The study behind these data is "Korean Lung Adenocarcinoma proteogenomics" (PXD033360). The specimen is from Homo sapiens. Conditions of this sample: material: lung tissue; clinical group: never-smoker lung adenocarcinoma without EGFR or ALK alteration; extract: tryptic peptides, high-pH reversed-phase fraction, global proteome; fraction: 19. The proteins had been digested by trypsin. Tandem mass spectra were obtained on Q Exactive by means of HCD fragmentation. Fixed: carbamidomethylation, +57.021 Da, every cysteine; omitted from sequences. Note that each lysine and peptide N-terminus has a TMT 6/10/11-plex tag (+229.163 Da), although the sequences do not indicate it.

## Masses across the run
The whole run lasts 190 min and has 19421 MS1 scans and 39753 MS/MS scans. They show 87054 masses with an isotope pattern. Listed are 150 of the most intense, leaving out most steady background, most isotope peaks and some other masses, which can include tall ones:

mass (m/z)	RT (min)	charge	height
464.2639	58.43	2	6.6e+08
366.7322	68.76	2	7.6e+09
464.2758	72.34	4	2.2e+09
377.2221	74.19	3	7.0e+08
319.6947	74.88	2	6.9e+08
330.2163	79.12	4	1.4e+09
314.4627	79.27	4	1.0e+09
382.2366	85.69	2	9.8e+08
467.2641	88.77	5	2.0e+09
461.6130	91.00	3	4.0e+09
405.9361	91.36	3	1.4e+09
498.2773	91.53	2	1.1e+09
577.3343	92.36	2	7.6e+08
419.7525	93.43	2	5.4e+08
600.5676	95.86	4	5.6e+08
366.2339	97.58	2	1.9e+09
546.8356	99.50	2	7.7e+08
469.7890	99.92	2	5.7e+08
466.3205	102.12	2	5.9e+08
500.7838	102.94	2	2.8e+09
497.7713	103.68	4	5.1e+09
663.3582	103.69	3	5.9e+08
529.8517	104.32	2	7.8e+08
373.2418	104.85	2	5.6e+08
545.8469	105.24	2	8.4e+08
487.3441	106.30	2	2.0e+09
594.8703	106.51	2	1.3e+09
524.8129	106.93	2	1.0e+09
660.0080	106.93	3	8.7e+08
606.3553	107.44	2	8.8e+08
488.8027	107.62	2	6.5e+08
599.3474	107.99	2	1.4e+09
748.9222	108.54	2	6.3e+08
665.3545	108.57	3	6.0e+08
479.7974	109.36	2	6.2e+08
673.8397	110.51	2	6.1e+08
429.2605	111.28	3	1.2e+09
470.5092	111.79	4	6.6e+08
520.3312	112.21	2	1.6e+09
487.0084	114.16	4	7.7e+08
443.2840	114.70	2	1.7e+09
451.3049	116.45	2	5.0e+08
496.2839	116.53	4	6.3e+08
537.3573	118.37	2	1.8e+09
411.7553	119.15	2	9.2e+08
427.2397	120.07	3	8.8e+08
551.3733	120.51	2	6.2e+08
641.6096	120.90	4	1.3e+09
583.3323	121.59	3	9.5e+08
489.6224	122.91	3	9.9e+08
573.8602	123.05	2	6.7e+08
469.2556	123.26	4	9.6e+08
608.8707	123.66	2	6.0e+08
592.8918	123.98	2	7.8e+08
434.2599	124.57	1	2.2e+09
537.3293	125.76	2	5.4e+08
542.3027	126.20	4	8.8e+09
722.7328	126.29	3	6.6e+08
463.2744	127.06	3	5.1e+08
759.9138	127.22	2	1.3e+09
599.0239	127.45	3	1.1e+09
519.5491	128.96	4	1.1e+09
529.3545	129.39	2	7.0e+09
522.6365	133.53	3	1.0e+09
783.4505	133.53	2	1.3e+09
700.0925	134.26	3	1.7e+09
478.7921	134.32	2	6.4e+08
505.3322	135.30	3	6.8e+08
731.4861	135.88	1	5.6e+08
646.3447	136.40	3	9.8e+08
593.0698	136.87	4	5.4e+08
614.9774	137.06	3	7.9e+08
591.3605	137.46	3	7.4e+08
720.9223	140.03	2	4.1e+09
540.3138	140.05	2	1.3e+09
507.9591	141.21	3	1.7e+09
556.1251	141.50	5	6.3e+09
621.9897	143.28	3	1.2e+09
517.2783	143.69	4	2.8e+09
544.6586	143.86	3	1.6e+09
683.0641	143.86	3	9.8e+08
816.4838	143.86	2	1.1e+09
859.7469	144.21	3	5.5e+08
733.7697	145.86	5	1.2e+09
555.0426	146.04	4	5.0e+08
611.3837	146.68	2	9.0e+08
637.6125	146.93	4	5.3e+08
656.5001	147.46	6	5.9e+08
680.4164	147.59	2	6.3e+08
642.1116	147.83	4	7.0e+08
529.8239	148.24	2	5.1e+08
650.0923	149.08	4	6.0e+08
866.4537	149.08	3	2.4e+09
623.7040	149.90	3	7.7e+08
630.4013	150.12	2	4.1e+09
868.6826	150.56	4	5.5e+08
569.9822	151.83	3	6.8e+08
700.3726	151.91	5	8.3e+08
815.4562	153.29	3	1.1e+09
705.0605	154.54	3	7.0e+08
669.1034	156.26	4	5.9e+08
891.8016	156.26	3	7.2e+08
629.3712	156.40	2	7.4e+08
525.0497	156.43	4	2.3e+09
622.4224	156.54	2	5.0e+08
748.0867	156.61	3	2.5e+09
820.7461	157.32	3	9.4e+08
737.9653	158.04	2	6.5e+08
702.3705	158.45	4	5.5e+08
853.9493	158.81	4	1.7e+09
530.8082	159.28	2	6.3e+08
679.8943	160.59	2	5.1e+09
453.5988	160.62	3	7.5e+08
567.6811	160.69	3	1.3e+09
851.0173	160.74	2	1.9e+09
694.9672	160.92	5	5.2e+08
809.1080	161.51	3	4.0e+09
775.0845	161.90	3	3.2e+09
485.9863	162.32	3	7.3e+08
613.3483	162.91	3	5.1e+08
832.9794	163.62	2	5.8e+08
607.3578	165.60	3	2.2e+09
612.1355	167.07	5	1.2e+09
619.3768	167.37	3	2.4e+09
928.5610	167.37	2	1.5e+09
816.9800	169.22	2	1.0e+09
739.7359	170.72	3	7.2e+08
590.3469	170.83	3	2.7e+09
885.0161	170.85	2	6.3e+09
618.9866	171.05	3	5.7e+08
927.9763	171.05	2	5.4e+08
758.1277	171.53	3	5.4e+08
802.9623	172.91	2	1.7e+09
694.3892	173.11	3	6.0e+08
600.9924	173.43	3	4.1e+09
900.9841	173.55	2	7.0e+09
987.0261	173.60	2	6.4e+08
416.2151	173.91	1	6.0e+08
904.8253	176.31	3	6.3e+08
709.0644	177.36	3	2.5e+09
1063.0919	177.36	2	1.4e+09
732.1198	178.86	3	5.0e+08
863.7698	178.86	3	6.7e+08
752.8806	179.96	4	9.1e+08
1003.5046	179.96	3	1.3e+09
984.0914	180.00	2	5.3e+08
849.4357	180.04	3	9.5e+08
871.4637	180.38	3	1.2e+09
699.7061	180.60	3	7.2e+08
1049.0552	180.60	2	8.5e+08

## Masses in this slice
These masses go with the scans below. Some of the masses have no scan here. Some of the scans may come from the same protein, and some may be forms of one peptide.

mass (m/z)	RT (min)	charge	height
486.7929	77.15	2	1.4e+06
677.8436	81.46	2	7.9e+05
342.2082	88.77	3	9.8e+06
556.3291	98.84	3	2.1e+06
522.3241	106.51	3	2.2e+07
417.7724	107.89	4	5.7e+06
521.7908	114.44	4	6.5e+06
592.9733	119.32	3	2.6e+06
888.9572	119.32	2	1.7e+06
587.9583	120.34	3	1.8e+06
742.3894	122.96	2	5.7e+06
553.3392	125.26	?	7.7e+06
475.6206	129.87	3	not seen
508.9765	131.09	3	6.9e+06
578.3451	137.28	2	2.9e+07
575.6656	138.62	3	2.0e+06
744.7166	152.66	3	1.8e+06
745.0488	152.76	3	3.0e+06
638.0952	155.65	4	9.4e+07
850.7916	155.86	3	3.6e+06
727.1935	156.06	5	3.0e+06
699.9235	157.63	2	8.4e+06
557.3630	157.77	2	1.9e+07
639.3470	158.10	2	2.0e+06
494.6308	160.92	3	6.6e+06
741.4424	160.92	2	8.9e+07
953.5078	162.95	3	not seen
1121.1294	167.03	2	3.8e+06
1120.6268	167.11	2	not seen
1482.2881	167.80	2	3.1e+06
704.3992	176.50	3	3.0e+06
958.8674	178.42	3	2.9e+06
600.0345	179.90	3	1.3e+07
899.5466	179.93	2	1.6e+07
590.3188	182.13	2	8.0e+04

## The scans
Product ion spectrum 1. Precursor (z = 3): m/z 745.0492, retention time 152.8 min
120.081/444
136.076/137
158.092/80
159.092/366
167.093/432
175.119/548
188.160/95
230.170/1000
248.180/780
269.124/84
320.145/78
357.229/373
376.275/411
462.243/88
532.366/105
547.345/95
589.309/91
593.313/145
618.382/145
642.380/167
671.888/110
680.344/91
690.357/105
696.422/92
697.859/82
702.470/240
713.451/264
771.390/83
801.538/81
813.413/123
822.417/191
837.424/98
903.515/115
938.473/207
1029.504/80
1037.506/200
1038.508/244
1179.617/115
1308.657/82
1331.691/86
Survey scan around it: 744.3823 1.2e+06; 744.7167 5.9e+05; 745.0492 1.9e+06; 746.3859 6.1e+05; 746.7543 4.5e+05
Top hit: FSESSREGAITFTWVER picked at isotope +2, confident, 99%
Matched peaks: 230.17 tag ion | 175.12 y1 | 120.08 imm(F) | 159.09 imm(W) | 938.47 y7 | 593.31 b3 | 1179.62 y10 | 690.36 y5 | 837.42 y6 | 680.34 b4 | 589.31 y4 | 462.24 b6²⁺ | 771.39 b12²⁺ | 697.86 b11²⁺ | 1308.66 y11 | 158.09 y1-NH3

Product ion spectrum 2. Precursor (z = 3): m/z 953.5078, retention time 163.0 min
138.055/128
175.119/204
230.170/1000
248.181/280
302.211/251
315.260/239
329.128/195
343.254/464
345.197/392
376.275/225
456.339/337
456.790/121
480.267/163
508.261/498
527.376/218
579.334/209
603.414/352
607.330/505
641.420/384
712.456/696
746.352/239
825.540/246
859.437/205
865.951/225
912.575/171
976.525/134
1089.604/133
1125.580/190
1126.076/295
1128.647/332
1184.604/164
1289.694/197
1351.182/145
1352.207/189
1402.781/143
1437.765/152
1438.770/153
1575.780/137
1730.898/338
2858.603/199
Top hit: IIANALSSEPACLAEIEEDKAR, probable, 90%
Matched peaks: 230.17 tag ion | 712.46 b5 | 343.25 b1 | 641.42 b4 | 603.41 y3 | 1730.90 y13 | 456.34 b2 | 1128.65 b9 | 302.21 y3²⁺ | 825.54 b6 | 315.26 a1 | 865.95 y13²⁺ | 527.38 b3 | 175.12 y1 | 1289.69 y9 | 329.13 int(PAC) | 912.58 b7 | 1438.77 b12-H2O | 1402.78 y10 | 976.53 y6 | 1089.60 y7

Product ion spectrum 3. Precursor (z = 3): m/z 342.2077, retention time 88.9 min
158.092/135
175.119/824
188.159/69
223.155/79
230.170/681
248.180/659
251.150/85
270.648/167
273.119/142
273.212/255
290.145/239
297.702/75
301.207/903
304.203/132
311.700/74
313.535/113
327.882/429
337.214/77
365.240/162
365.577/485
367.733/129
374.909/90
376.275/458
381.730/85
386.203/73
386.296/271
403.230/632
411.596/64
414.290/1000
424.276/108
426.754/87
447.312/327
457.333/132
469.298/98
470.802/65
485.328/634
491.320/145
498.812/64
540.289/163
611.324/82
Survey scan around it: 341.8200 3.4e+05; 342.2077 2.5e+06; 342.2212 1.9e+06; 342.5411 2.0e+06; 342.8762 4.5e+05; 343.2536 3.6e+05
Top hit: ALAHLDR, confident, 99%
Matched peaks: 414.29 b2 | 301.21 b1 | 175.12 y1 | 230.17 tag ion | 485.33 b3 | 403.23 y3 | 386.30 a2 | 273.21 a1 | 290.15 y2 | 270.65 y4²⁺ | 540.29 y4 | 273.12 y2-NH3 | 158.09 y1-NH3 | 457.33 a3 | 251.15 int(HL) | 611.32 y5 | 223.16 int(HL-CO) | 311.70 b4²⁺ | 386.20 y3-NH3

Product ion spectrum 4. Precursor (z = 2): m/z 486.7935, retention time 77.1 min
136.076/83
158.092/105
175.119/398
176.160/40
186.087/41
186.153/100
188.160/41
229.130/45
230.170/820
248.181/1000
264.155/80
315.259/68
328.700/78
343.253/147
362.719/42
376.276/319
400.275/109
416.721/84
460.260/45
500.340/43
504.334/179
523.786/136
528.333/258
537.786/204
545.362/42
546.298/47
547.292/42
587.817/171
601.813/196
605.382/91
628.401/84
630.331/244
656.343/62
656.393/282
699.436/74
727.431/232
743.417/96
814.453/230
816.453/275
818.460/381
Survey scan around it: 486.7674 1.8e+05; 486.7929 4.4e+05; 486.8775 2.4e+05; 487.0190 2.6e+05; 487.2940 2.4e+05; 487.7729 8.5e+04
Top hit: LGQQAAR, confident, 98%
Matched peaks: 230.17 tag ion | 175.12 y1 | 656.39 b4 | 528.33 b3 | 630.33 y6 | 727.43 b5 | 343.25 b1 | 400.28 b2 | 158.09 y1-NH3 | 628.40 a4 | 699.44 a5 | 315.26 a1 | 229.13 y2-NH3 | 500.34 a3

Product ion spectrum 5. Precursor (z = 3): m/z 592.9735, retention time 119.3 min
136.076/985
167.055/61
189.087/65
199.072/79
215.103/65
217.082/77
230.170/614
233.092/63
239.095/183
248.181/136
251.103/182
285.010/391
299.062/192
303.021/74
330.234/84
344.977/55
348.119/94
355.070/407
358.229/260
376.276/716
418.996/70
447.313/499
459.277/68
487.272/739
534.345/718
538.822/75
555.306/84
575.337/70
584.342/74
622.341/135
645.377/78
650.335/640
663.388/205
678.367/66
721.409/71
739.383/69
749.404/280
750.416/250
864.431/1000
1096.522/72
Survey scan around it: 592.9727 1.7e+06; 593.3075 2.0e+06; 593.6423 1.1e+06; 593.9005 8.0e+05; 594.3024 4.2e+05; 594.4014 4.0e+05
Top hit: QEYVDYSESAK, confident, 99%
Matched peaks: 864.43 b5 | 136.08 imm(Y) | 487.27 b2 | 534.35 y3 | 376.28 y1 | 650.34 b3 | 230.17 tag ion | 447.31 y2 | 749.40 b4 | 358.23 b1 | 750.42 y5 | 663.39 y4 | 251.10 int(YS) | 622.34 a3 | 330.23 a1 | 199.07 int(SE-H2O) | 645.38 y4-H2O | 217.08 int(SE) | 1096.52 b7-H2O | 721.41 a4 | 459.28 a2 | 189.09 int(SE-CO) | 215.10 int(VD) | 233.09 int(YS-H2O)

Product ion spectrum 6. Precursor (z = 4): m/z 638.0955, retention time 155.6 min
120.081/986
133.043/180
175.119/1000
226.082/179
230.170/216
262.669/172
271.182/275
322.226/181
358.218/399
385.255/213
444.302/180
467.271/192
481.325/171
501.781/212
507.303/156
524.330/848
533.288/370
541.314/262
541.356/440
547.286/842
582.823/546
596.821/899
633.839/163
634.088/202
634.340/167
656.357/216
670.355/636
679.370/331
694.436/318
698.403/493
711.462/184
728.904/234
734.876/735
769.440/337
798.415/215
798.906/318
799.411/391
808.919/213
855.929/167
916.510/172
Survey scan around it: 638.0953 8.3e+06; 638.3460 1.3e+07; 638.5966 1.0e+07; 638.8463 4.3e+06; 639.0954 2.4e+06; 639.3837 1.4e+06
Top hit: TIRDAFCVFEQNQGLPLRR, confident, 99%
Matched peaks: 175.12 y1 | 120.08 imm(F) | 596.82 b8²⁺ | 524.33 y4-NH3 | 547.29 b7²⁺ | 734.88 b10²⁺ | 670.36 b9²⁺ | 698.40 b4-NH3 | 541.36 y4 | 358.22 b4²⁺ | 799.41 b11²⁺ M+1 | 769.44 b5-NH3 | 679.37 y11²⁺ | 694.44 y6-NH3 | 798.91 b11²⁺ | 271.18 y4²⁺ | 541.31 y9²⁺ | 728.90 y12²⁺ | 230.17 tag ion | 808.92 y13²⁺ | 634.09 prec-NH3⁴⁺ M+1 | 467.27 b6²⁺ | 711.46 y6 | 133.04 imm(C(cam)) | 444.30 b2 | 262.67 y4-NH3²⁺ | 916.51 b6-NH3 | 855.93 b12²⁺ | 634.34 prec-NH3⁴⁺ M+2 | 633.84 prec-NH3⁴⁺

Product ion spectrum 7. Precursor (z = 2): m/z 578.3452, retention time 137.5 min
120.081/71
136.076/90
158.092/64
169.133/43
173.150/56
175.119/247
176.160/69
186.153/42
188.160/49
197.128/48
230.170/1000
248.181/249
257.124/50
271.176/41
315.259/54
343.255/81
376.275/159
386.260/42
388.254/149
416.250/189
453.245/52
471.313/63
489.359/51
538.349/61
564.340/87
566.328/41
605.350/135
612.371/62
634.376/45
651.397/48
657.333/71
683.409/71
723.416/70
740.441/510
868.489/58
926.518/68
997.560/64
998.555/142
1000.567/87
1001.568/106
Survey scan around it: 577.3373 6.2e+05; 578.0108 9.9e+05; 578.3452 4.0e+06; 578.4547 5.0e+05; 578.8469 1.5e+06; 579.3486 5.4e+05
Top hit: WPVAGQIR, confident, 99%
Matched peaks: 230.17 tag ion | 175.12 y1 | 416.25 b1 | 388.25 a1 | 683.41 b4 | 723.42 y7-NH3 | 158.09 y1-NH3 | 612.37 b3 | 868.49 b6 | 453.25 int(PVAGQ) | 257.12 int(AGQ) | 271.18 y2-NH3 | 566.33 int(PVAGQI)

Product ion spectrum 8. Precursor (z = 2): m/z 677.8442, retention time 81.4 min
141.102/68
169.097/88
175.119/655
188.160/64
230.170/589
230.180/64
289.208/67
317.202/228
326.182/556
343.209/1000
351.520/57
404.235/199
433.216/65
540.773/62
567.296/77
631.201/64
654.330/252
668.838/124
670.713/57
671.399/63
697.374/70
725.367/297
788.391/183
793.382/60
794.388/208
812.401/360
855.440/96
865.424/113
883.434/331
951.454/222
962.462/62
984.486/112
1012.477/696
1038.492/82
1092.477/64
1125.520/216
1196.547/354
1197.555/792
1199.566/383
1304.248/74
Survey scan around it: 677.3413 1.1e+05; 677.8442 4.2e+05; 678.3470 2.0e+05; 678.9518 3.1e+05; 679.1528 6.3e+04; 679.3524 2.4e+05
Top hit: SSYSASAEPAR, confident, 99%
Matched peaks: 343.21 y3 | 1012.48 b8 | 175.12 y1 | 230.17 tag ion | 326.18 y3-NH3 | 812.40 b6 | 883.43 b7 | 725.37 b5 | 654.33 b4 | 317.20 b1 | 951.45 y9 | 794.39 b6-H2O | 404.24 b2 | 788.39 y8 | 668.84 prec-H2O²⁺ | 865.42 b7-H2O | 984.49 a8 | 855.44 a7 | 169.10 int(PA) | 1038.49 y10 | 567.30 b3 | 697.37 a5 | 141.10 int(PA-CO) | 289.21 a1

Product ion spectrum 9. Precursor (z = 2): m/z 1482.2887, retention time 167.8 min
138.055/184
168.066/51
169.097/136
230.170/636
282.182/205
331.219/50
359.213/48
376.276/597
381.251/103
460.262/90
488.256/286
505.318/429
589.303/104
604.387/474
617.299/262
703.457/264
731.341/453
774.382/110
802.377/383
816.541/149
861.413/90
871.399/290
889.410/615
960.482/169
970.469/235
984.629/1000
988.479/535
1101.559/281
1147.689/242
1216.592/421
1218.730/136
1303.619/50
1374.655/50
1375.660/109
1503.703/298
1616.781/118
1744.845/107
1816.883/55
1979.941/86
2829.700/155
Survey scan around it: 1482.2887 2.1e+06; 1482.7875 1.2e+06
Top hit: EEENASVIDSAELQAYPALVVEK picked at isotope +1, confident, 99%
Matched peaks: 984.63 y7 | 230.17 tag ion | 889.41 b6 | 376.28 y1 | 988.48 b7 | 604.39 y3 | 731.34 b4 | 505.32 y2 | 1216.59 b9 | 802.38 b5 | 1503.70 b12 | 871.40 b6-H2O | 488.26 b2 | 1101.56 b8 | 703.46 y4 | 617.30 b3 | 1147.69 y8 | 970.47 b7-H2O | 282.18 int(PAL) | 960.48 a7 | 816.54 y5 | 169.10 int(PA) | 1218.73 y9 | 1616.78 b13 | 774.38 a5 | 1375.66 b11 M+1 | 1744.85 b14 | 589.30 a3 | 381.25 int(PALV) | 460.26 a2 | 861.41 a6 | 1374.66 b11 | 331.22 a1 | 1303.62 b10 | 359.21 b1

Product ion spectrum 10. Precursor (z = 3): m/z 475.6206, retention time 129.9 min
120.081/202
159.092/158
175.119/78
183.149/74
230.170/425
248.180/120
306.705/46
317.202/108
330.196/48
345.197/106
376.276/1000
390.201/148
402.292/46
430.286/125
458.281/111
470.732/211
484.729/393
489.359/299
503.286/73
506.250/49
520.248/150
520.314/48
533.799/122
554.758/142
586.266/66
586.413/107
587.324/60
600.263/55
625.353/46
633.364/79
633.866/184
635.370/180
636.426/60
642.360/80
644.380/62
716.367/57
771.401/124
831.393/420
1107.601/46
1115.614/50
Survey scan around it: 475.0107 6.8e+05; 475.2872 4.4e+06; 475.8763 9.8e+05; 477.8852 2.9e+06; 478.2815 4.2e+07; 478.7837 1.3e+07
Top hit: CIREFLK picked at isotope +1, confident, 99%
Matched peaks: 376.28 y1 | 230.17 tag ion | 489.36 y2 | 120.08 imm(F) | 390.20 b1 | 771.40 b4-NH3 | 642.36 b3-NH3 | 503.29 b2 | 636.43 y3 | 330.20 b3²⁺

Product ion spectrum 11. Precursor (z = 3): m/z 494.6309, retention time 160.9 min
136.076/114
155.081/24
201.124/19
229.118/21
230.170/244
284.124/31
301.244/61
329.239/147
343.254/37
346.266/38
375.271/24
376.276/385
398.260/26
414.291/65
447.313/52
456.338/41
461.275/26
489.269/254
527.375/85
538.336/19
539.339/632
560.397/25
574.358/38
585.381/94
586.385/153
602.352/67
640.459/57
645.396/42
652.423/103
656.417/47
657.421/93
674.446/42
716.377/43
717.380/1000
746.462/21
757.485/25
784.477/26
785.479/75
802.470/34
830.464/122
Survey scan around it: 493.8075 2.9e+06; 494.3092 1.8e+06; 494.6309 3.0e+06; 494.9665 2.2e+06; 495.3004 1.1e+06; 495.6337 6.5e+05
Top hit: VCLDIIYK, confident, 99%
Matched peaks: 717.38 b4 | 539.34 y2 | 376.28 y1 | 489.27 b2 | 230.17 tag ion | 329.24 b1 | 830.46 b5 | 136.08 imm(Y) | 652.42 y3 | 602.35 b3 | 301.24 a1 | 574.36 a3 | 802.47 a5 | 461.28 a2 | 229.12 int(LD) | 201.12 int(LD-CO)

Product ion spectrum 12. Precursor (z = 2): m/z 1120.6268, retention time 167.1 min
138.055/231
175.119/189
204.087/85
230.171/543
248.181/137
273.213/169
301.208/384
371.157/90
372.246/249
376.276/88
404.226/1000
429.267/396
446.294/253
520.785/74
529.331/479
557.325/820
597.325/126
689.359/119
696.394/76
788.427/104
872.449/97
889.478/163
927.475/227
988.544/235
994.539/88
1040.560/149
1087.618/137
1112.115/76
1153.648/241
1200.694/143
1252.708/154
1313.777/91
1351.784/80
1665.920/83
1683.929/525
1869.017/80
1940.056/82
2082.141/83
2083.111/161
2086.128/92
Top hit: AAGQPGSELLVVTVGLDGATR, confident, 99%
Matched peaks: 404.23 y4 | 557.33 b4 | 230.17 tag ion | 1683.93 y17 | 529.33 a4 | 429.27 b3 | 301.21 b1 | 372.25 b2 | 1153.65 b10 | 988.54 y10 | 927.48 b8 | 175.12 y1 | 273.21 a1 | 889.48 y9 | 1252.71 b11 | 1040.56 b9 | 1200.69 y12 | 1087.62 y11 | 597.33 int(PGSELL) | 689.36 y7 | 788.43 y8 | 872.45 y9-NH3 | 1313.78 y13 | 371.16 int(PGSE) | 1665.92 y17-H2O | 1940.06 y20 | 1351.78 b12 | 1869.02 y19 | 1112.12 prec-NH3²⁺

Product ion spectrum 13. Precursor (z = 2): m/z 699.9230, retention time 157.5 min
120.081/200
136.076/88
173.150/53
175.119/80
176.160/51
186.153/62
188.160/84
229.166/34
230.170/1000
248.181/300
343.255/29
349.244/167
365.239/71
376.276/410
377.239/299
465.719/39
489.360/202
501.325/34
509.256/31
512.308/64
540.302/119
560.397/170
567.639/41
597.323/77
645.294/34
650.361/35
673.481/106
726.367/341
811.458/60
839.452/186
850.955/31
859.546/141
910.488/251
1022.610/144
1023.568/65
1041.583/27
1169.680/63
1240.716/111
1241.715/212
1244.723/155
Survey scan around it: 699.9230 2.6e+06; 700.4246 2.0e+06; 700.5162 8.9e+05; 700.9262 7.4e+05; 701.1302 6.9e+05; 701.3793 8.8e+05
Top hit: FYGELALK, confident, 99%
Matched peaks: 230.17 tag ion | 376.28 y1 | 726.37 b4 | 377.24 b1 | 910.49 b6 | 489.36 y2 | 120.08 imm(F) | 839.45 b5 | 560.40 y3 | 349.24 a1 | 1022.61 y7 | 859.55 y6 | 540.30 b2 | 673.48 y4 | 136.08 imm(Y) | 597.32 b3 | 1023.57 b7 | 512.31 a2 | 811.46 a5

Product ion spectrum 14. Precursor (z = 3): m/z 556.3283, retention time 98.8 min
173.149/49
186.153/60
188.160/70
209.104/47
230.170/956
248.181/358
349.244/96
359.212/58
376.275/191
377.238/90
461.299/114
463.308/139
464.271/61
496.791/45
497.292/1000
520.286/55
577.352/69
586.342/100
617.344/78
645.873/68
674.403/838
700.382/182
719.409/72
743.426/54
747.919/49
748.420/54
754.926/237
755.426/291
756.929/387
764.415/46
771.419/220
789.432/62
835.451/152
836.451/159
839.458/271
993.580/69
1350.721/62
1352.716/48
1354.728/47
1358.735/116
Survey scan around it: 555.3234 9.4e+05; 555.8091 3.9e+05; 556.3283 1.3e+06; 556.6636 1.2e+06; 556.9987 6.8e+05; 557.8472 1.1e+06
Top hit: FSGKDPNSK, confident, 99%
Matched peaks: 497.29 b5²⁺ | 230.17 tag ion | 674.40 y4 | 771.42 y5-H2O | 376.28 y1 | 463.31 y2 | 349.24 a1 | 377.24 b1 | 617.34 int(SGKD) | 993.58 b5 | 577.35 y3 | 645.87 y8²⁺ | 789.43 y5 | 464.27 b2

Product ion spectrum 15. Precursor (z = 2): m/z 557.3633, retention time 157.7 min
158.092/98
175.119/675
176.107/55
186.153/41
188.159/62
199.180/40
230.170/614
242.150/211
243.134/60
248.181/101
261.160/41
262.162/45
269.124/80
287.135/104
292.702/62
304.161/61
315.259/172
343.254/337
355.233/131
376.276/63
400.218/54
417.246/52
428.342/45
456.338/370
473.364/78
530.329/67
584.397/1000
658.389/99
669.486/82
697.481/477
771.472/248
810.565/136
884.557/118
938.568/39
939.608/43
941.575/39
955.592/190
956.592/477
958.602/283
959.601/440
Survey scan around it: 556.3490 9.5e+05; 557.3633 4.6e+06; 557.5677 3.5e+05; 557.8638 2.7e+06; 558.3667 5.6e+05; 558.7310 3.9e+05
Top hit: LLQIIER, confident, 99%
Matched peaks: 584.40 b3 | 175.12 y1 | 230.17 tag ion | 697.48 b4 | 456.34 b2 | 343.25 b1 | 771.47 y6 | 242.15 int(LQ) | 315.26 a1 | 810.57 b5 | 355.23 int(LQI) | 287.14 y2-NH3 | 658.39 y5 | 158.09 y1-NH3 | 669.49 a4 | 530.33 y4 | 304.16 y2 | 243.13 int(IE) | 400.22 y3-NH3 | 417.25 y3 | 428.34 a2 | 939.61 b6

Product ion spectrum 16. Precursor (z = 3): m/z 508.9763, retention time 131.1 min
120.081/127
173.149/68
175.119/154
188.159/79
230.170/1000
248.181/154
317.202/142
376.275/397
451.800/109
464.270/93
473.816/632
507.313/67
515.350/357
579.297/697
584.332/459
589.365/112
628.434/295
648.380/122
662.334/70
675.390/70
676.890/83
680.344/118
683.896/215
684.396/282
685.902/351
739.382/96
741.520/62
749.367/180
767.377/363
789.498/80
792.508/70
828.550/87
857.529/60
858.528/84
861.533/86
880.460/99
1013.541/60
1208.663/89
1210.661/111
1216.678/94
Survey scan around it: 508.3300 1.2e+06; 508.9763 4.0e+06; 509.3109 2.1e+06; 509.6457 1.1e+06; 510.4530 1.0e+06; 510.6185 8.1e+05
Top hit: SFDTSLIRK, confident, 99%
Matched peaks: 230.17 tag ion | 579.30 b3 | 473.82 y6²⁺ | 376.28 y1 | 767.38 b5 | 515.35 y2-NH3 | 628.43 y3-NH3 | 749.37 b5-H2O | 317.20 b1 | 120.08 imm(F) | 680.34 b4 | 880.46 b6 | 739.38 a5 | 464.27 b2 | 828.55 y5-NH3 | 662.33 b4-H2O | 741.52 y4-NH3

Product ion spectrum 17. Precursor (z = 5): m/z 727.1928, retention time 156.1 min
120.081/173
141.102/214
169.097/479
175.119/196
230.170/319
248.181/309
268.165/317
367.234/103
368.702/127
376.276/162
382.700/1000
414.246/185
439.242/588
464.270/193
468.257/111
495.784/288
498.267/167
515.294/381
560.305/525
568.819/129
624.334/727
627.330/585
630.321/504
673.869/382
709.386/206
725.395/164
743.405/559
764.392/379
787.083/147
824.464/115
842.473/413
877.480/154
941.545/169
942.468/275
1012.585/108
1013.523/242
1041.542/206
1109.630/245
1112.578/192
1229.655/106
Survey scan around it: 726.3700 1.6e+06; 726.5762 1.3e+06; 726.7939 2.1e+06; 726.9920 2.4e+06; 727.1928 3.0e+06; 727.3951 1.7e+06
Top hit: AYYHLLEQVAPKGDEEGVPAVVIDM(+15.99)SGLR picked at isotope +1, likely, 80%; alternatively AYYHLLEQVAPKGDEEGVP(+15.99)AVVIDMSGLR picked at isotope +1, unlikely, 5%
The peaks do not settle the modification site.
Matched peaks (top candidate): 382.70 b4²⁺ | 624.33 b8²⁺ | 439.24 b5²⁺ | 627.33 b3 | 743.41 y7-CH4SO | 560.31 b7²⁺ | 630.32 y6-CH4SO | 169.10 int(AP) | 842.47 y8-CH4SO | 673.87 b9²⁺ | 515.29 y5-CH4SO | 764.39 b4 | 230.17 tag ion | 268.17 int(VAP) | 495.78 b6²⁺ | 1109.63 y11-CH4SO | 141.10 int(AP-CO) | 709.39 b10²⁺ | 175.12 y1 | 464.27 b2 | 414.25 y4-H2O | 941.55 y9-CH4SO | 877.48 b5 | 787.08 b17³⁺ | 1012.59 y10-CH4SO | 1229.66 b18²⁺ | 367.23 int(VPAV)

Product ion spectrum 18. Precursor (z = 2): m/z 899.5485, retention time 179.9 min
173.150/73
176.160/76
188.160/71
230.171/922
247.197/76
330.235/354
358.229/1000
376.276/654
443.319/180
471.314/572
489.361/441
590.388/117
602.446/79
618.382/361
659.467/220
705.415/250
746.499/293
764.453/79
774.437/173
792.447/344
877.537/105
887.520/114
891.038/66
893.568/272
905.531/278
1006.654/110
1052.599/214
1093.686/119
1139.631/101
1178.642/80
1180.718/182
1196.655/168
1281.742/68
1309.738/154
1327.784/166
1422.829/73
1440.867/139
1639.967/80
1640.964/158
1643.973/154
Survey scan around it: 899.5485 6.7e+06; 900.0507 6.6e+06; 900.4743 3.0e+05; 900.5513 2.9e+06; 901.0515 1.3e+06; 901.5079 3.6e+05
Top hit: QLFSSLFSGILK, confident, 99%
Matched peaks: 358.23 b1 | 230.17 tag ion | 376.28 y1 | 471.31 b2 | 489.36 y2 | 618.38 b3 | 330.24 a1 | 792.45 b5 | 746.50 y5 | 905.53 b6 | 893.57 y6 | 705.42 b4 | 659.47 y4 | 1052.60 b7 | 1180.72 y9 | 443.32 a2 | 774.44 b5-H2O | 1196.66 b9 | 1327.78 y10 | 1309.74 b10 | 1440.87 y11 | 1093.69 y8 | 590.39 a3 | 887.52 b6-H2O | 1006.65 y7 | 877.54 a6 | 1139.63 b8 | 1178.64 b9-H2O | 602.45 y3 | 764.45 a5 | 1422.83 b11 | 1281.74 a10 | 891.04 prec-NH3²⁺

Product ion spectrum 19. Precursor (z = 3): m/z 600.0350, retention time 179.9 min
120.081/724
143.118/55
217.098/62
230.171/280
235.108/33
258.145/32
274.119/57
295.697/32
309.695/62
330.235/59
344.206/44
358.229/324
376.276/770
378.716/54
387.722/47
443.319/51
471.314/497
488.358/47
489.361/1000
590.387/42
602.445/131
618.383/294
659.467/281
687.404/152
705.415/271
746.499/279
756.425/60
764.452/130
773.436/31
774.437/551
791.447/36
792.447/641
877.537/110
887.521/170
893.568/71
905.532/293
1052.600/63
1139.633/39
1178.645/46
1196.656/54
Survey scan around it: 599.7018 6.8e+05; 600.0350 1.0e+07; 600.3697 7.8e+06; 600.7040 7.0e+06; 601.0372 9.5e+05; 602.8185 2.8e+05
Same neutral mass as scan 18, in a different charge state and at about the same time. The peaks in common include scan 18's b8, b9, y1, y2, y3, y4, y5 and y6.
Top hit: QLFSSLFSGILK, confident, 99%
Matched peaks: 489.36 y2 | 376.28 y1 | 120.08 imm(F) | 792.45 b5 | 774.44 b5-H2O | 471.31 b2 | 358.23 b1 | 618.38 b3 | 905.53 b6 | 659.47 y4 | 230.17 tag ion | 746.50 y5 | 705.42 b4 | 887.52 b6-H2O | 687.40 b4-H2O | 602.45 y3 | 764.45 a5 | 877.54 a6 | 893.57 y6 | 1052.60 b7 | 217.10 int(FS-H2O) | 330.24 y4²⁺ | 1196.66 b9 | 443.32 a2 | 1178.65 b9-H2O | 590.39 a3 | 1139.63 b8 | 235.11 int(FS) | 258.15 int(SGI)

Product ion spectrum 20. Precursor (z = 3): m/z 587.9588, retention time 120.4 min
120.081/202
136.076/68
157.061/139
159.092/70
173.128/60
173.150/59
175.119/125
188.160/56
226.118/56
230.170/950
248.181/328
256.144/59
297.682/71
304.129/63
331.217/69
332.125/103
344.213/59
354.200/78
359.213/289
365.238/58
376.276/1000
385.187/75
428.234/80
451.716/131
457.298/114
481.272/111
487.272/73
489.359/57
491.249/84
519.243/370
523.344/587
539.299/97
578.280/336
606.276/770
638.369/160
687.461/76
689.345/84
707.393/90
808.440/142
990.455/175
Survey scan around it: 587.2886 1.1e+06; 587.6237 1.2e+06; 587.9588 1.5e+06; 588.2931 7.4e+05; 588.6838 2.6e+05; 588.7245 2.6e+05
Top hit: ECSPWM(+15.99)SDFK picked at isotope +1, likely, 75%; alternatively ECSP(+15.99)WMSDFK picked at isotope +1, unlikely, 10%
The peaks do not settle the modification site.
Matched peaks (top candidate): 376.28 y1 | 230.17 tag ion | 606.28 b3 | 523.34 y2 | 519.24 b2 | 359.21 b1 | 120.08 imm(F) | 638.37 y3 | 808.44 y5-CH4SO | 707.39 y4-H2O | 491.25 a2 | 354.20 y4-H2O²⁺ | 159.09 imm(W) | 331.22 a1

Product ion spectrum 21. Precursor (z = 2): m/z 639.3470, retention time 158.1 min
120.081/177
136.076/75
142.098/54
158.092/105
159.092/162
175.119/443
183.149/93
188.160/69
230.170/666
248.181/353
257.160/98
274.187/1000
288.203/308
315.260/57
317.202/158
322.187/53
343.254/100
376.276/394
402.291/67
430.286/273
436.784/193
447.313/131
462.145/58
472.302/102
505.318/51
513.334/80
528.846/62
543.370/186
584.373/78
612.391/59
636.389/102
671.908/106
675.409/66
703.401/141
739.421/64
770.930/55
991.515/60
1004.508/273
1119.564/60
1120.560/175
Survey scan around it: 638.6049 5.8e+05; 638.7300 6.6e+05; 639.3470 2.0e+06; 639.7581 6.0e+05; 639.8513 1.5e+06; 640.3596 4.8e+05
Top hit: SLLCWDVR, confident, 99%
Matched peaks: 274.19 y2 | 230.17 tag ion | 175.12 y1 | 430.29 b2 | 1004.51 b6 | 543.37 b3 | 159.09 imm(W) | 317.20 b1 | 703.40 b4 | 158.09 y1-NH3 | 257.16 y2-NH3 | 402.29 a2 | 675.41 a4 | 462.15 int(CWD)

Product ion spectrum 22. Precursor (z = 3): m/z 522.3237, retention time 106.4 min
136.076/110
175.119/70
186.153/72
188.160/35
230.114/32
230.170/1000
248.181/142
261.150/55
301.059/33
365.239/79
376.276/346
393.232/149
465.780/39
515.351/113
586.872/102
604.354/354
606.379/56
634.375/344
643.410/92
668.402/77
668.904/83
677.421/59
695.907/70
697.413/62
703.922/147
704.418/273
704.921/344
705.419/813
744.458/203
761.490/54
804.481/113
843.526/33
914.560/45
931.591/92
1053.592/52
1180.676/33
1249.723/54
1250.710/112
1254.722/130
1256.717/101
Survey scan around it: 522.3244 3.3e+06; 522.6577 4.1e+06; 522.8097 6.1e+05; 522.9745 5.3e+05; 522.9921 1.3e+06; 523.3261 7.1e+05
Top hit: YQLAVTQRK, confident, 99%
Matched peaks: 230.17 tag ion | 705.42 b4 | 376.28 y1 | 634.38 b3 | 744.46 y4-NH3 | 393.23 b1 | 804.48 b5 | 515.35 y2-NH3 | 136.08 imm(Y) | 586.87 y8²⁺ | 643.41 y3-NH3 | 931.59 y6 | 365.24 a1 | 677.42 a4 | 606.38 a3 | 761.49 y4 | 914.56 y6-NH3 | 843.53 y5-NH3 | 230.11 int(TQ)

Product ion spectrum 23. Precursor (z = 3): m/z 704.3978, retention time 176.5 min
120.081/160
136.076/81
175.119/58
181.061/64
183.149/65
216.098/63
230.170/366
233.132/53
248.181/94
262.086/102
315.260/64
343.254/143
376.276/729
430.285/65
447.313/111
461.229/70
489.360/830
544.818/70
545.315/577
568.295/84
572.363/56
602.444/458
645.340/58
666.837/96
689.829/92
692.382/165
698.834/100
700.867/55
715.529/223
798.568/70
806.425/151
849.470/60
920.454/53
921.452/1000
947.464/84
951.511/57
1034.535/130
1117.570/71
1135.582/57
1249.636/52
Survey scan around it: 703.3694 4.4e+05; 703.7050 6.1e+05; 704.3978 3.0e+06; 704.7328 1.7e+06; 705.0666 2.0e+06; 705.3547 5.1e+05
Top hit: LSDFNDITNM(+15.99)LLLK, confident, 99%
Matched peaks: 921.45 b6 | 489.36 y2 | 376.28 y1 | 545.32 b3 | 602.44 y3 | 230.17 tag ion | 715.53 y4 | 692.38 b4 | 120.08 imm(F) | 806.43 b5 | 343.25 b1 | 1034.54 b7 | 262.09 int(NM(+15.99)) | 1117.57 b8-H2O | 798.57 y5-CH4SO | 430.29 b2 | 315.26 a1 | 216.10 int(TN) | 1135.58 b8 | 1249.64 b9

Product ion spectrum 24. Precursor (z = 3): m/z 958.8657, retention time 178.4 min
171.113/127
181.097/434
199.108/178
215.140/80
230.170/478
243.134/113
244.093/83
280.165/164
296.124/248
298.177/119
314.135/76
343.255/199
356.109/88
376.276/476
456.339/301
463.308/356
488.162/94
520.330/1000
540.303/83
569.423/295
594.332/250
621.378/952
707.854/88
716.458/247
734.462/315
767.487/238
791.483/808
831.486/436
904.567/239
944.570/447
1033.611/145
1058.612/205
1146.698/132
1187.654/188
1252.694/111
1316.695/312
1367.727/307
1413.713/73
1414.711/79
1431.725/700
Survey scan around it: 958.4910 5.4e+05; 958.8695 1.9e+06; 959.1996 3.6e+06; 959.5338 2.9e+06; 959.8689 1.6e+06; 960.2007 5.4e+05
Top hit: ILLM(+15.99)DLNEEDPTVLELGITGSK, confident, 99%
Matched peaks: 520.33 y3 | 621.38 y4 | 791.48 y6 | 1431.73 b10 | 230.17 tag ion | 376.28 y1 | 944.57 b6 | 831.49 b5 | 181.10 int(PT-H2O) | 463.31 y2 | 734.46 y5 | 1316.70 b9 | 1367.73 b10-CH4SO | 456.34 b2 | 569.42 b3 | 296.12 int(DPT-H2O) | 716.46 b4 | 904.57 y7 | 767.49 b5-CH4SO | 1058.61 b7 | 343.26 b1 | 1187.65 b8 | 199.11 int(PT) | 280.17 int(PTV-H2O) | 1033.61 y8 | 1146.70 y9 | 171.11 int(LG) | 298.18 int(PTV) | 243.13 int(LE) | 1252.69 b9-CH4SO | 488.16 int(NEED) | 244.09 int(NE) | 540.30 int(PTVLE) | 215.14 int(IT) | 1414.71 b10-NH3 | 314.14 int(DPT) | 1413.71 b10-H2O

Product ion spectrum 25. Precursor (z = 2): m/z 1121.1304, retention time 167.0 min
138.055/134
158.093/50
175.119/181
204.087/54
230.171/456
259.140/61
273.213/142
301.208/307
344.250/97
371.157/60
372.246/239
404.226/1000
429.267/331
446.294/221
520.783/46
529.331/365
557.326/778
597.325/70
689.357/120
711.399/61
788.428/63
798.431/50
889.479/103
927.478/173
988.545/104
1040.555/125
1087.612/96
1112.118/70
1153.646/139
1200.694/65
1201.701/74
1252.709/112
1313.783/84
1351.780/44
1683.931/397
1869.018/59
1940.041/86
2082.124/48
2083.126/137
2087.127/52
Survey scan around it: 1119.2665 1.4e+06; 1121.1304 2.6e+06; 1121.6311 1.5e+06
Top hit: AAGQPGSELLVVTVGLDGATR picked at isotope +1, confident, 99%
Matched peaks: 404.23 y4 | 557.33 b4 | 230.17 tag ion | 1683.93 y17 | 529.33 a4 | 429.27 b3 | 301.21 b1 | 372.25 b2 | 175.12 y1 | 927.48 b8 | 273.21 a1 | 1153.65 b10 | 1040.56 b9 | 689.36 y7 | 1252.71 b11 | 988.55 y10 | 889.48 y9 | 344.25 a2 | 1087.61 y11 | 1940.04 y20 | 1313.78 y13 | 1201.70 y12 M+1 | 1112.12 prec-NH3²⁺ | 597.33 int(PGSELL) | 1200.69 y12 | 788.43 y8 | 259.14 y2-NH3 | 711.40 b6 | 371.16 int(PGSE) | 1869.02 y19 | 158.09 y1-NH3 | 798.43 b7 | 1351.78 b12

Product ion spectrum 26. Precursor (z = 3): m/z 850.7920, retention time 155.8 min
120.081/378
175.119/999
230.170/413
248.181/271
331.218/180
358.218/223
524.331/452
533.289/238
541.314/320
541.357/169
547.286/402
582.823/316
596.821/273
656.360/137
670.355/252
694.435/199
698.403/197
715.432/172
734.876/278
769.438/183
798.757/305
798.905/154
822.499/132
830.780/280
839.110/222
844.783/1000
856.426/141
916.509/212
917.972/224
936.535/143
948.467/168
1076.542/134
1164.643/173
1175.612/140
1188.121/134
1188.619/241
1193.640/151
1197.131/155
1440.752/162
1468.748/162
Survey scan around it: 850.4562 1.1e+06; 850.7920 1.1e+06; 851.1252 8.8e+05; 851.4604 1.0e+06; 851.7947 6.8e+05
Top hit: TIRDAFCVFEQNQGLPLRR picked at isotope +1, confident, 99%
Matched peaks: 844.78 prec-NH3³⁺ | 175.12 y1 | 524.33 y4-NH3 | 230.17 tag ion | 547.29 b7²⁺ | 120.08 imm(F) | 541.31 y9²⁺ | 734.88 b10²⁺ | 596.82 b8²⁺ | 670.36 b9²⁺ | 1188.62 b18²⁺ M+1 | 917.97 y15²⁺ | 358.22 b4²⁺ | 916.51 b6-NH3 | 694.44 y6-NH3 | 698.40 b4-NH3 | 769.44 b5-NH3 | 331.22 b1 | 715.43 b4 | 541.36 y4 | 948.47 b14²⁺ | 1468.75 b10 | 1440.75 a10 | 798.91 b11²⁺ | 1193.64 y10-NH3 | 936.54 y8-NH3 | 1175.61 b8-NH3 | 1188.12 b18²⁺ | 1076.54 b7-NH3 | 822.50 y7-NH3

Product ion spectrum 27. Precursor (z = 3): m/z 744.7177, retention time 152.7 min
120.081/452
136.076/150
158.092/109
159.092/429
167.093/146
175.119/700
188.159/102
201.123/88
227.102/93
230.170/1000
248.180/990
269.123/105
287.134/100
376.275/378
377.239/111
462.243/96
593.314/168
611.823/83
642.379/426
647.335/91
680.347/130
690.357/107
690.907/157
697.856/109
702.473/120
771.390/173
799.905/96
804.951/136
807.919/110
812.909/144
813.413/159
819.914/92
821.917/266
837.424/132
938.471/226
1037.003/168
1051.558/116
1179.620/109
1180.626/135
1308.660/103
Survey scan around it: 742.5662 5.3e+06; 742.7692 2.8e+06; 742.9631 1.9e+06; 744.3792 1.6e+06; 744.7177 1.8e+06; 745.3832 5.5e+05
Top hit: FSESSREGAITFTWVER picked at isotope +1, confident, 99%
Matched peaks: 230.17 tag ion | 175.12 y1 | 120.08 imm(F) | 159.09 imm(W) | 821.92 b13²⁺ | 938.47 y7 | 771.39 b12²⁺ | 593.31 b3 | 813.41 b13-NH3²⁺ | 812.91 b13-H2O²⁺ | 1180.63 y10 M+1 | 837.42 y6 | 680.35 b4 | 1051.56 y8 | 377.24 b1 | 697.86 b11²⁺ | 158.09 y1-NH3 | 1179.62 y10 | 690.36 y5 | 1308.66 y11 | 287.13 y2-NH3 | 462.24 b6²⁺ | 819.91 y14²⁺ | 647.34 b10²⁺

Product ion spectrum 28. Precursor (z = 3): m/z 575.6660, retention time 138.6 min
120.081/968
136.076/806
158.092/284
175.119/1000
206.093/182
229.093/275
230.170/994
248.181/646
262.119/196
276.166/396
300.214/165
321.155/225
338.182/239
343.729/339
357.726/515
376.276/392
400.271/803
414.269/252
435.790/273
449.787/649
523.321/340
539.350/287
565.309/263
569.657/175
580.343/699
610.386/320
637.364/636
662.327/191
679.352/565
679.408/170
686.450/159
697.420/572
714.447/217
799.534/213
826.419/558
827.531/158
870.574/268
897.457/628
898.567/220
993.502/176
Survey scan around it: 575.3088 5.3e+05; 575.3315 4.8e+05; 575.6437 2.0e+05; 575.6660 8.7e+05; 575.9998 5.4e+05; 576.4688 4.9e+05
Top hit: RLGASLAFNNIYR picked at isotope +1, confident, 99%
Matched peaks: 175.12 y1 | 230.17 tag ion | 120.08 imm(F) | 136.08 imm(Y) | 580.34 b9²⁺ | 449.79 b7²⁺ | 637.36 b10²⁺ | 897.46 y7 | 697.42 b5-NH3 | 679.35 y5 | 826.42 y6 | 357.73 b5²⁺ | 523.32 b8²⁺ | 610.39 b4-NH3 | 539.35 b3-NH3 | 158.09 y1-NH3 | 229.09 int(NN) | 870.57 a7 | 565.31 y4 | 414.27 b6²⁺ | 338.18 y2 | 321.16 y2-NH3 | 898.57 b7 | 714.45 b5 | 799.53 a6 | 262.12 int(FN) | 662.33 y5-NH3 | 569.66 prec-NH3³⁺ | 686.45 a5 | 827.53 b6

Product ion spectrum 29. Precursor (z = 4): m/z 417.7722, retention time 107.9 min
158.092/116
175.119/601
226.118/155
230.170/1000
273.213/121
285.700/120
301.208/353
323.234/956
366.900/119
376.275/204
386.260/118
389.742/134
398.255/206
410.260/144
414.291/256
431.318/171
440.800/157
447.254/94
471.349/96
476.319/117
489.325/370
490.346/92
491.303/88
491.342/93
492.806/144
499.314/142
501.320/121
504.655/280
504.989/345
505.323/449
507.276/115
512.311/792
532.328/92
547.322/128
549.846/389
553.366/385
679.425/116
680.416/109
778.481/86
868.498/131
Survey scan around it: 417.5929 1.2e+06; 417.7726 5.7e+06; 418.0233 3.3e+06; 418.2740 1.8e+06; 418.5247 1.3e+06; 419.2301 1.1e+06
Top hit: AIRPQIDLKR, confident, 99%
Matched peaks: 230.17 tag ion | 323.23 y3²⁺ | 512.31 b7²⁺ | 175.12 y1 | 549.85 y7²⁺ | 553.37 b3-NH3 | 301.21 b1 | 414.29 b2 | 398.26 b5²⁺ | 226.12 int(PQ) | 492.81 y6-NH3²⁺ | 389.74 b5-NH3²⁺ | 501.32 y6²⁺ | 273.21 a1 | 285.70 b3²⁺ | 366.90 y7³⁺ | 158.09 y1-NH3 | 471.35 int(LK) | 778.48 b5-NH3

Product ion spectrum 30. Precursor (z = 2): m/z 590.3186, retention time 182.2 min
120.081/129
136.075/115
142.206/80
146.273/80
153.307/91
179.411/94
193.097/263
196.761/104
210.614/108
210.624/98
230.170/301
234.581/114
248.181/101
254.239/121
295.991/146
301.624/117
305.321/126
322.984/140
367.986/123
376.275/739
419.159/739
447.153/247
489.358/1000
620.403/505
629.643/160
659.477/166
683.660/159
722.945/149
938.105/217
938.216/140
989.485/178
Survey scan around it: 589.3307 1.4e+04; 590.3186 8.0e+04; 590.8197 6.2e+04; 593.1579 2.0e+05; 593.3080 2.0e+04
Top hit: not identified

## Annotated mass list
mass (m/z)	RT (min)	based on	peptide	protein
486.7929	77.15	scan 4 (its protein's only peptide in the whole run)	LGQQAAR	CEP131 (rests on one peptide)
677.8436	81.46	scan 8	SSYSASAEPAR	MECR
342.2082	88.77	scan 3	ALAHLDR	AOC3 (or a close relative)
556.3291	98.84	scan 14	FSGKDPNSK	PRKDC
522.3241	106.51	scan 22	YQLAVTQRK	AOC3
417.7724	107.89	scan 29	AIRPQIDLKR	PRKDC
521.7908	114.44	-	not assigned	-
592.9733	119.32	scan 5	QEYVDYSESAK	DKC1
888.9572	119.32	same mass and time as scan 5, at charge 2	QEYVDYSESAK	DKC1
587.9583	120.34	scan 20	ECSPWM(+15.99)SDFK picked at isotope +1 (site uncertain)	PRKDC
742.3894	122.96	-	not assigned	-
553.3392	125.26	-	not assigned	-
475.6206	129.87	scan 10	CIREFLK picked at isotope +1	PRKDC
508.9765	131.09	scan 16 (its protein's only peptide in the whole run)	SFDTSLIRK	ATP6AP2 (rests on one peptide)
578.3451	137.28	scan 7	WPVAGQIR	PRKDC
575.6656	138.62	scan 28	RLGASLAFNNIYR picked at isotope +1	PRKDC
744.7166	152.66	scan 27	FSESSREGAITFTWVER picked at isotope +1	STAT1
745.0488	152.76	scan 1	FSESSREGAITFTWVER picked at isotope +2	STAT1
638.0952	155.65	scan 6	TIRDAFCVFEQNQGLPLRR	AOC3
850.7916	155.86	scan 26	TIRDAFCVFEQNQGLPLRR picked at isotope +1	AOC3
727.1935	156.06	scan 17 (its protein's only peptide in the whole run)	AYYHLLEQVAPKGDEEGVPAVVIDM(+15.99)SGLR picked at isotope +1 (site uncertain)	LCP1 (rests on one peptide)
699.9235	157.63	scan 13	FYGELALK	PRKDC
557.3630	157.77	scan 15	LLQIIER	PRKDC
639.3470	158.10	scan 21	SLLCWDVR	TEP1
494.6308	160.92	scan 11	VCLDIIYK	PRKDC
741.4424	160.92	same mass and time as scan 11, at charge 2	VCLDIIYK	PRKDC
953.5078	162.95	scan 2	IIANALSSEPACLAEIEEDKAR	PRKDC
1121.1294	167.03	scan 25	AAGQPGSELLVVTVGLDGATR picked at isotope +1	TEP1
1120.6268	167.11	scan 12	AAGQPGSELLVVTVGLDGATR	TEP1
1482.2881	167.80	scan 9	EEENASVIDSAELQAYPALVVEK picked at isotope +1	PRKDC
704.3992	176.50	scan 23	LSDFNDITNM(+15.99)LLLK	PRKDC
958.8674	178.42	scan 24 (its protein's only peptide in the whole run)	ILLM(+15.99)DLNEEDPTVLELGITGSK	PON1 (rests on one peptide)
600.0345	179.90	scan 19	QLFSSLFSGILK	PRKDC
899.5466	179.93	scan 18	QLFSSLFSGILK	PRKDC
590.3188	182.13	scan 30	not assigned	-

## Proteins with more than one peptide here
- Scans 2, 7, 9, 10, 11, 13, 14, 15, 18, 19, 20, 23, 28 and 29: 13 peptides of DNA-dependent protein kinase catalytic subunit (PRKDC, P78527). These scans cover residues 156-163, 255-264, 1032-1038, 1075-1087, 2260-2268, 2434-2441, 2629-2636, 2807-2818, 3336-3357, 3427-3449, 3468-3474, 3656-3669 and 3682-3691 of its 4128 residues.
- Scans 3, 6, 22 and 26: 3 peptides of Amine oxidase [copper-containing] 3 (AOC3, Q16853). These scans cover residues 109-115, 424-442 and 630-638 of its 763 residues. 1 of the peptides could also come from a close relative.
- Scans 12, 21 and 25: 2 peptides of Telomerase protein component 1 (TEP1, Q99973). These scans cover residues 2084-2091 and 2201-2221 of its 2627 residues.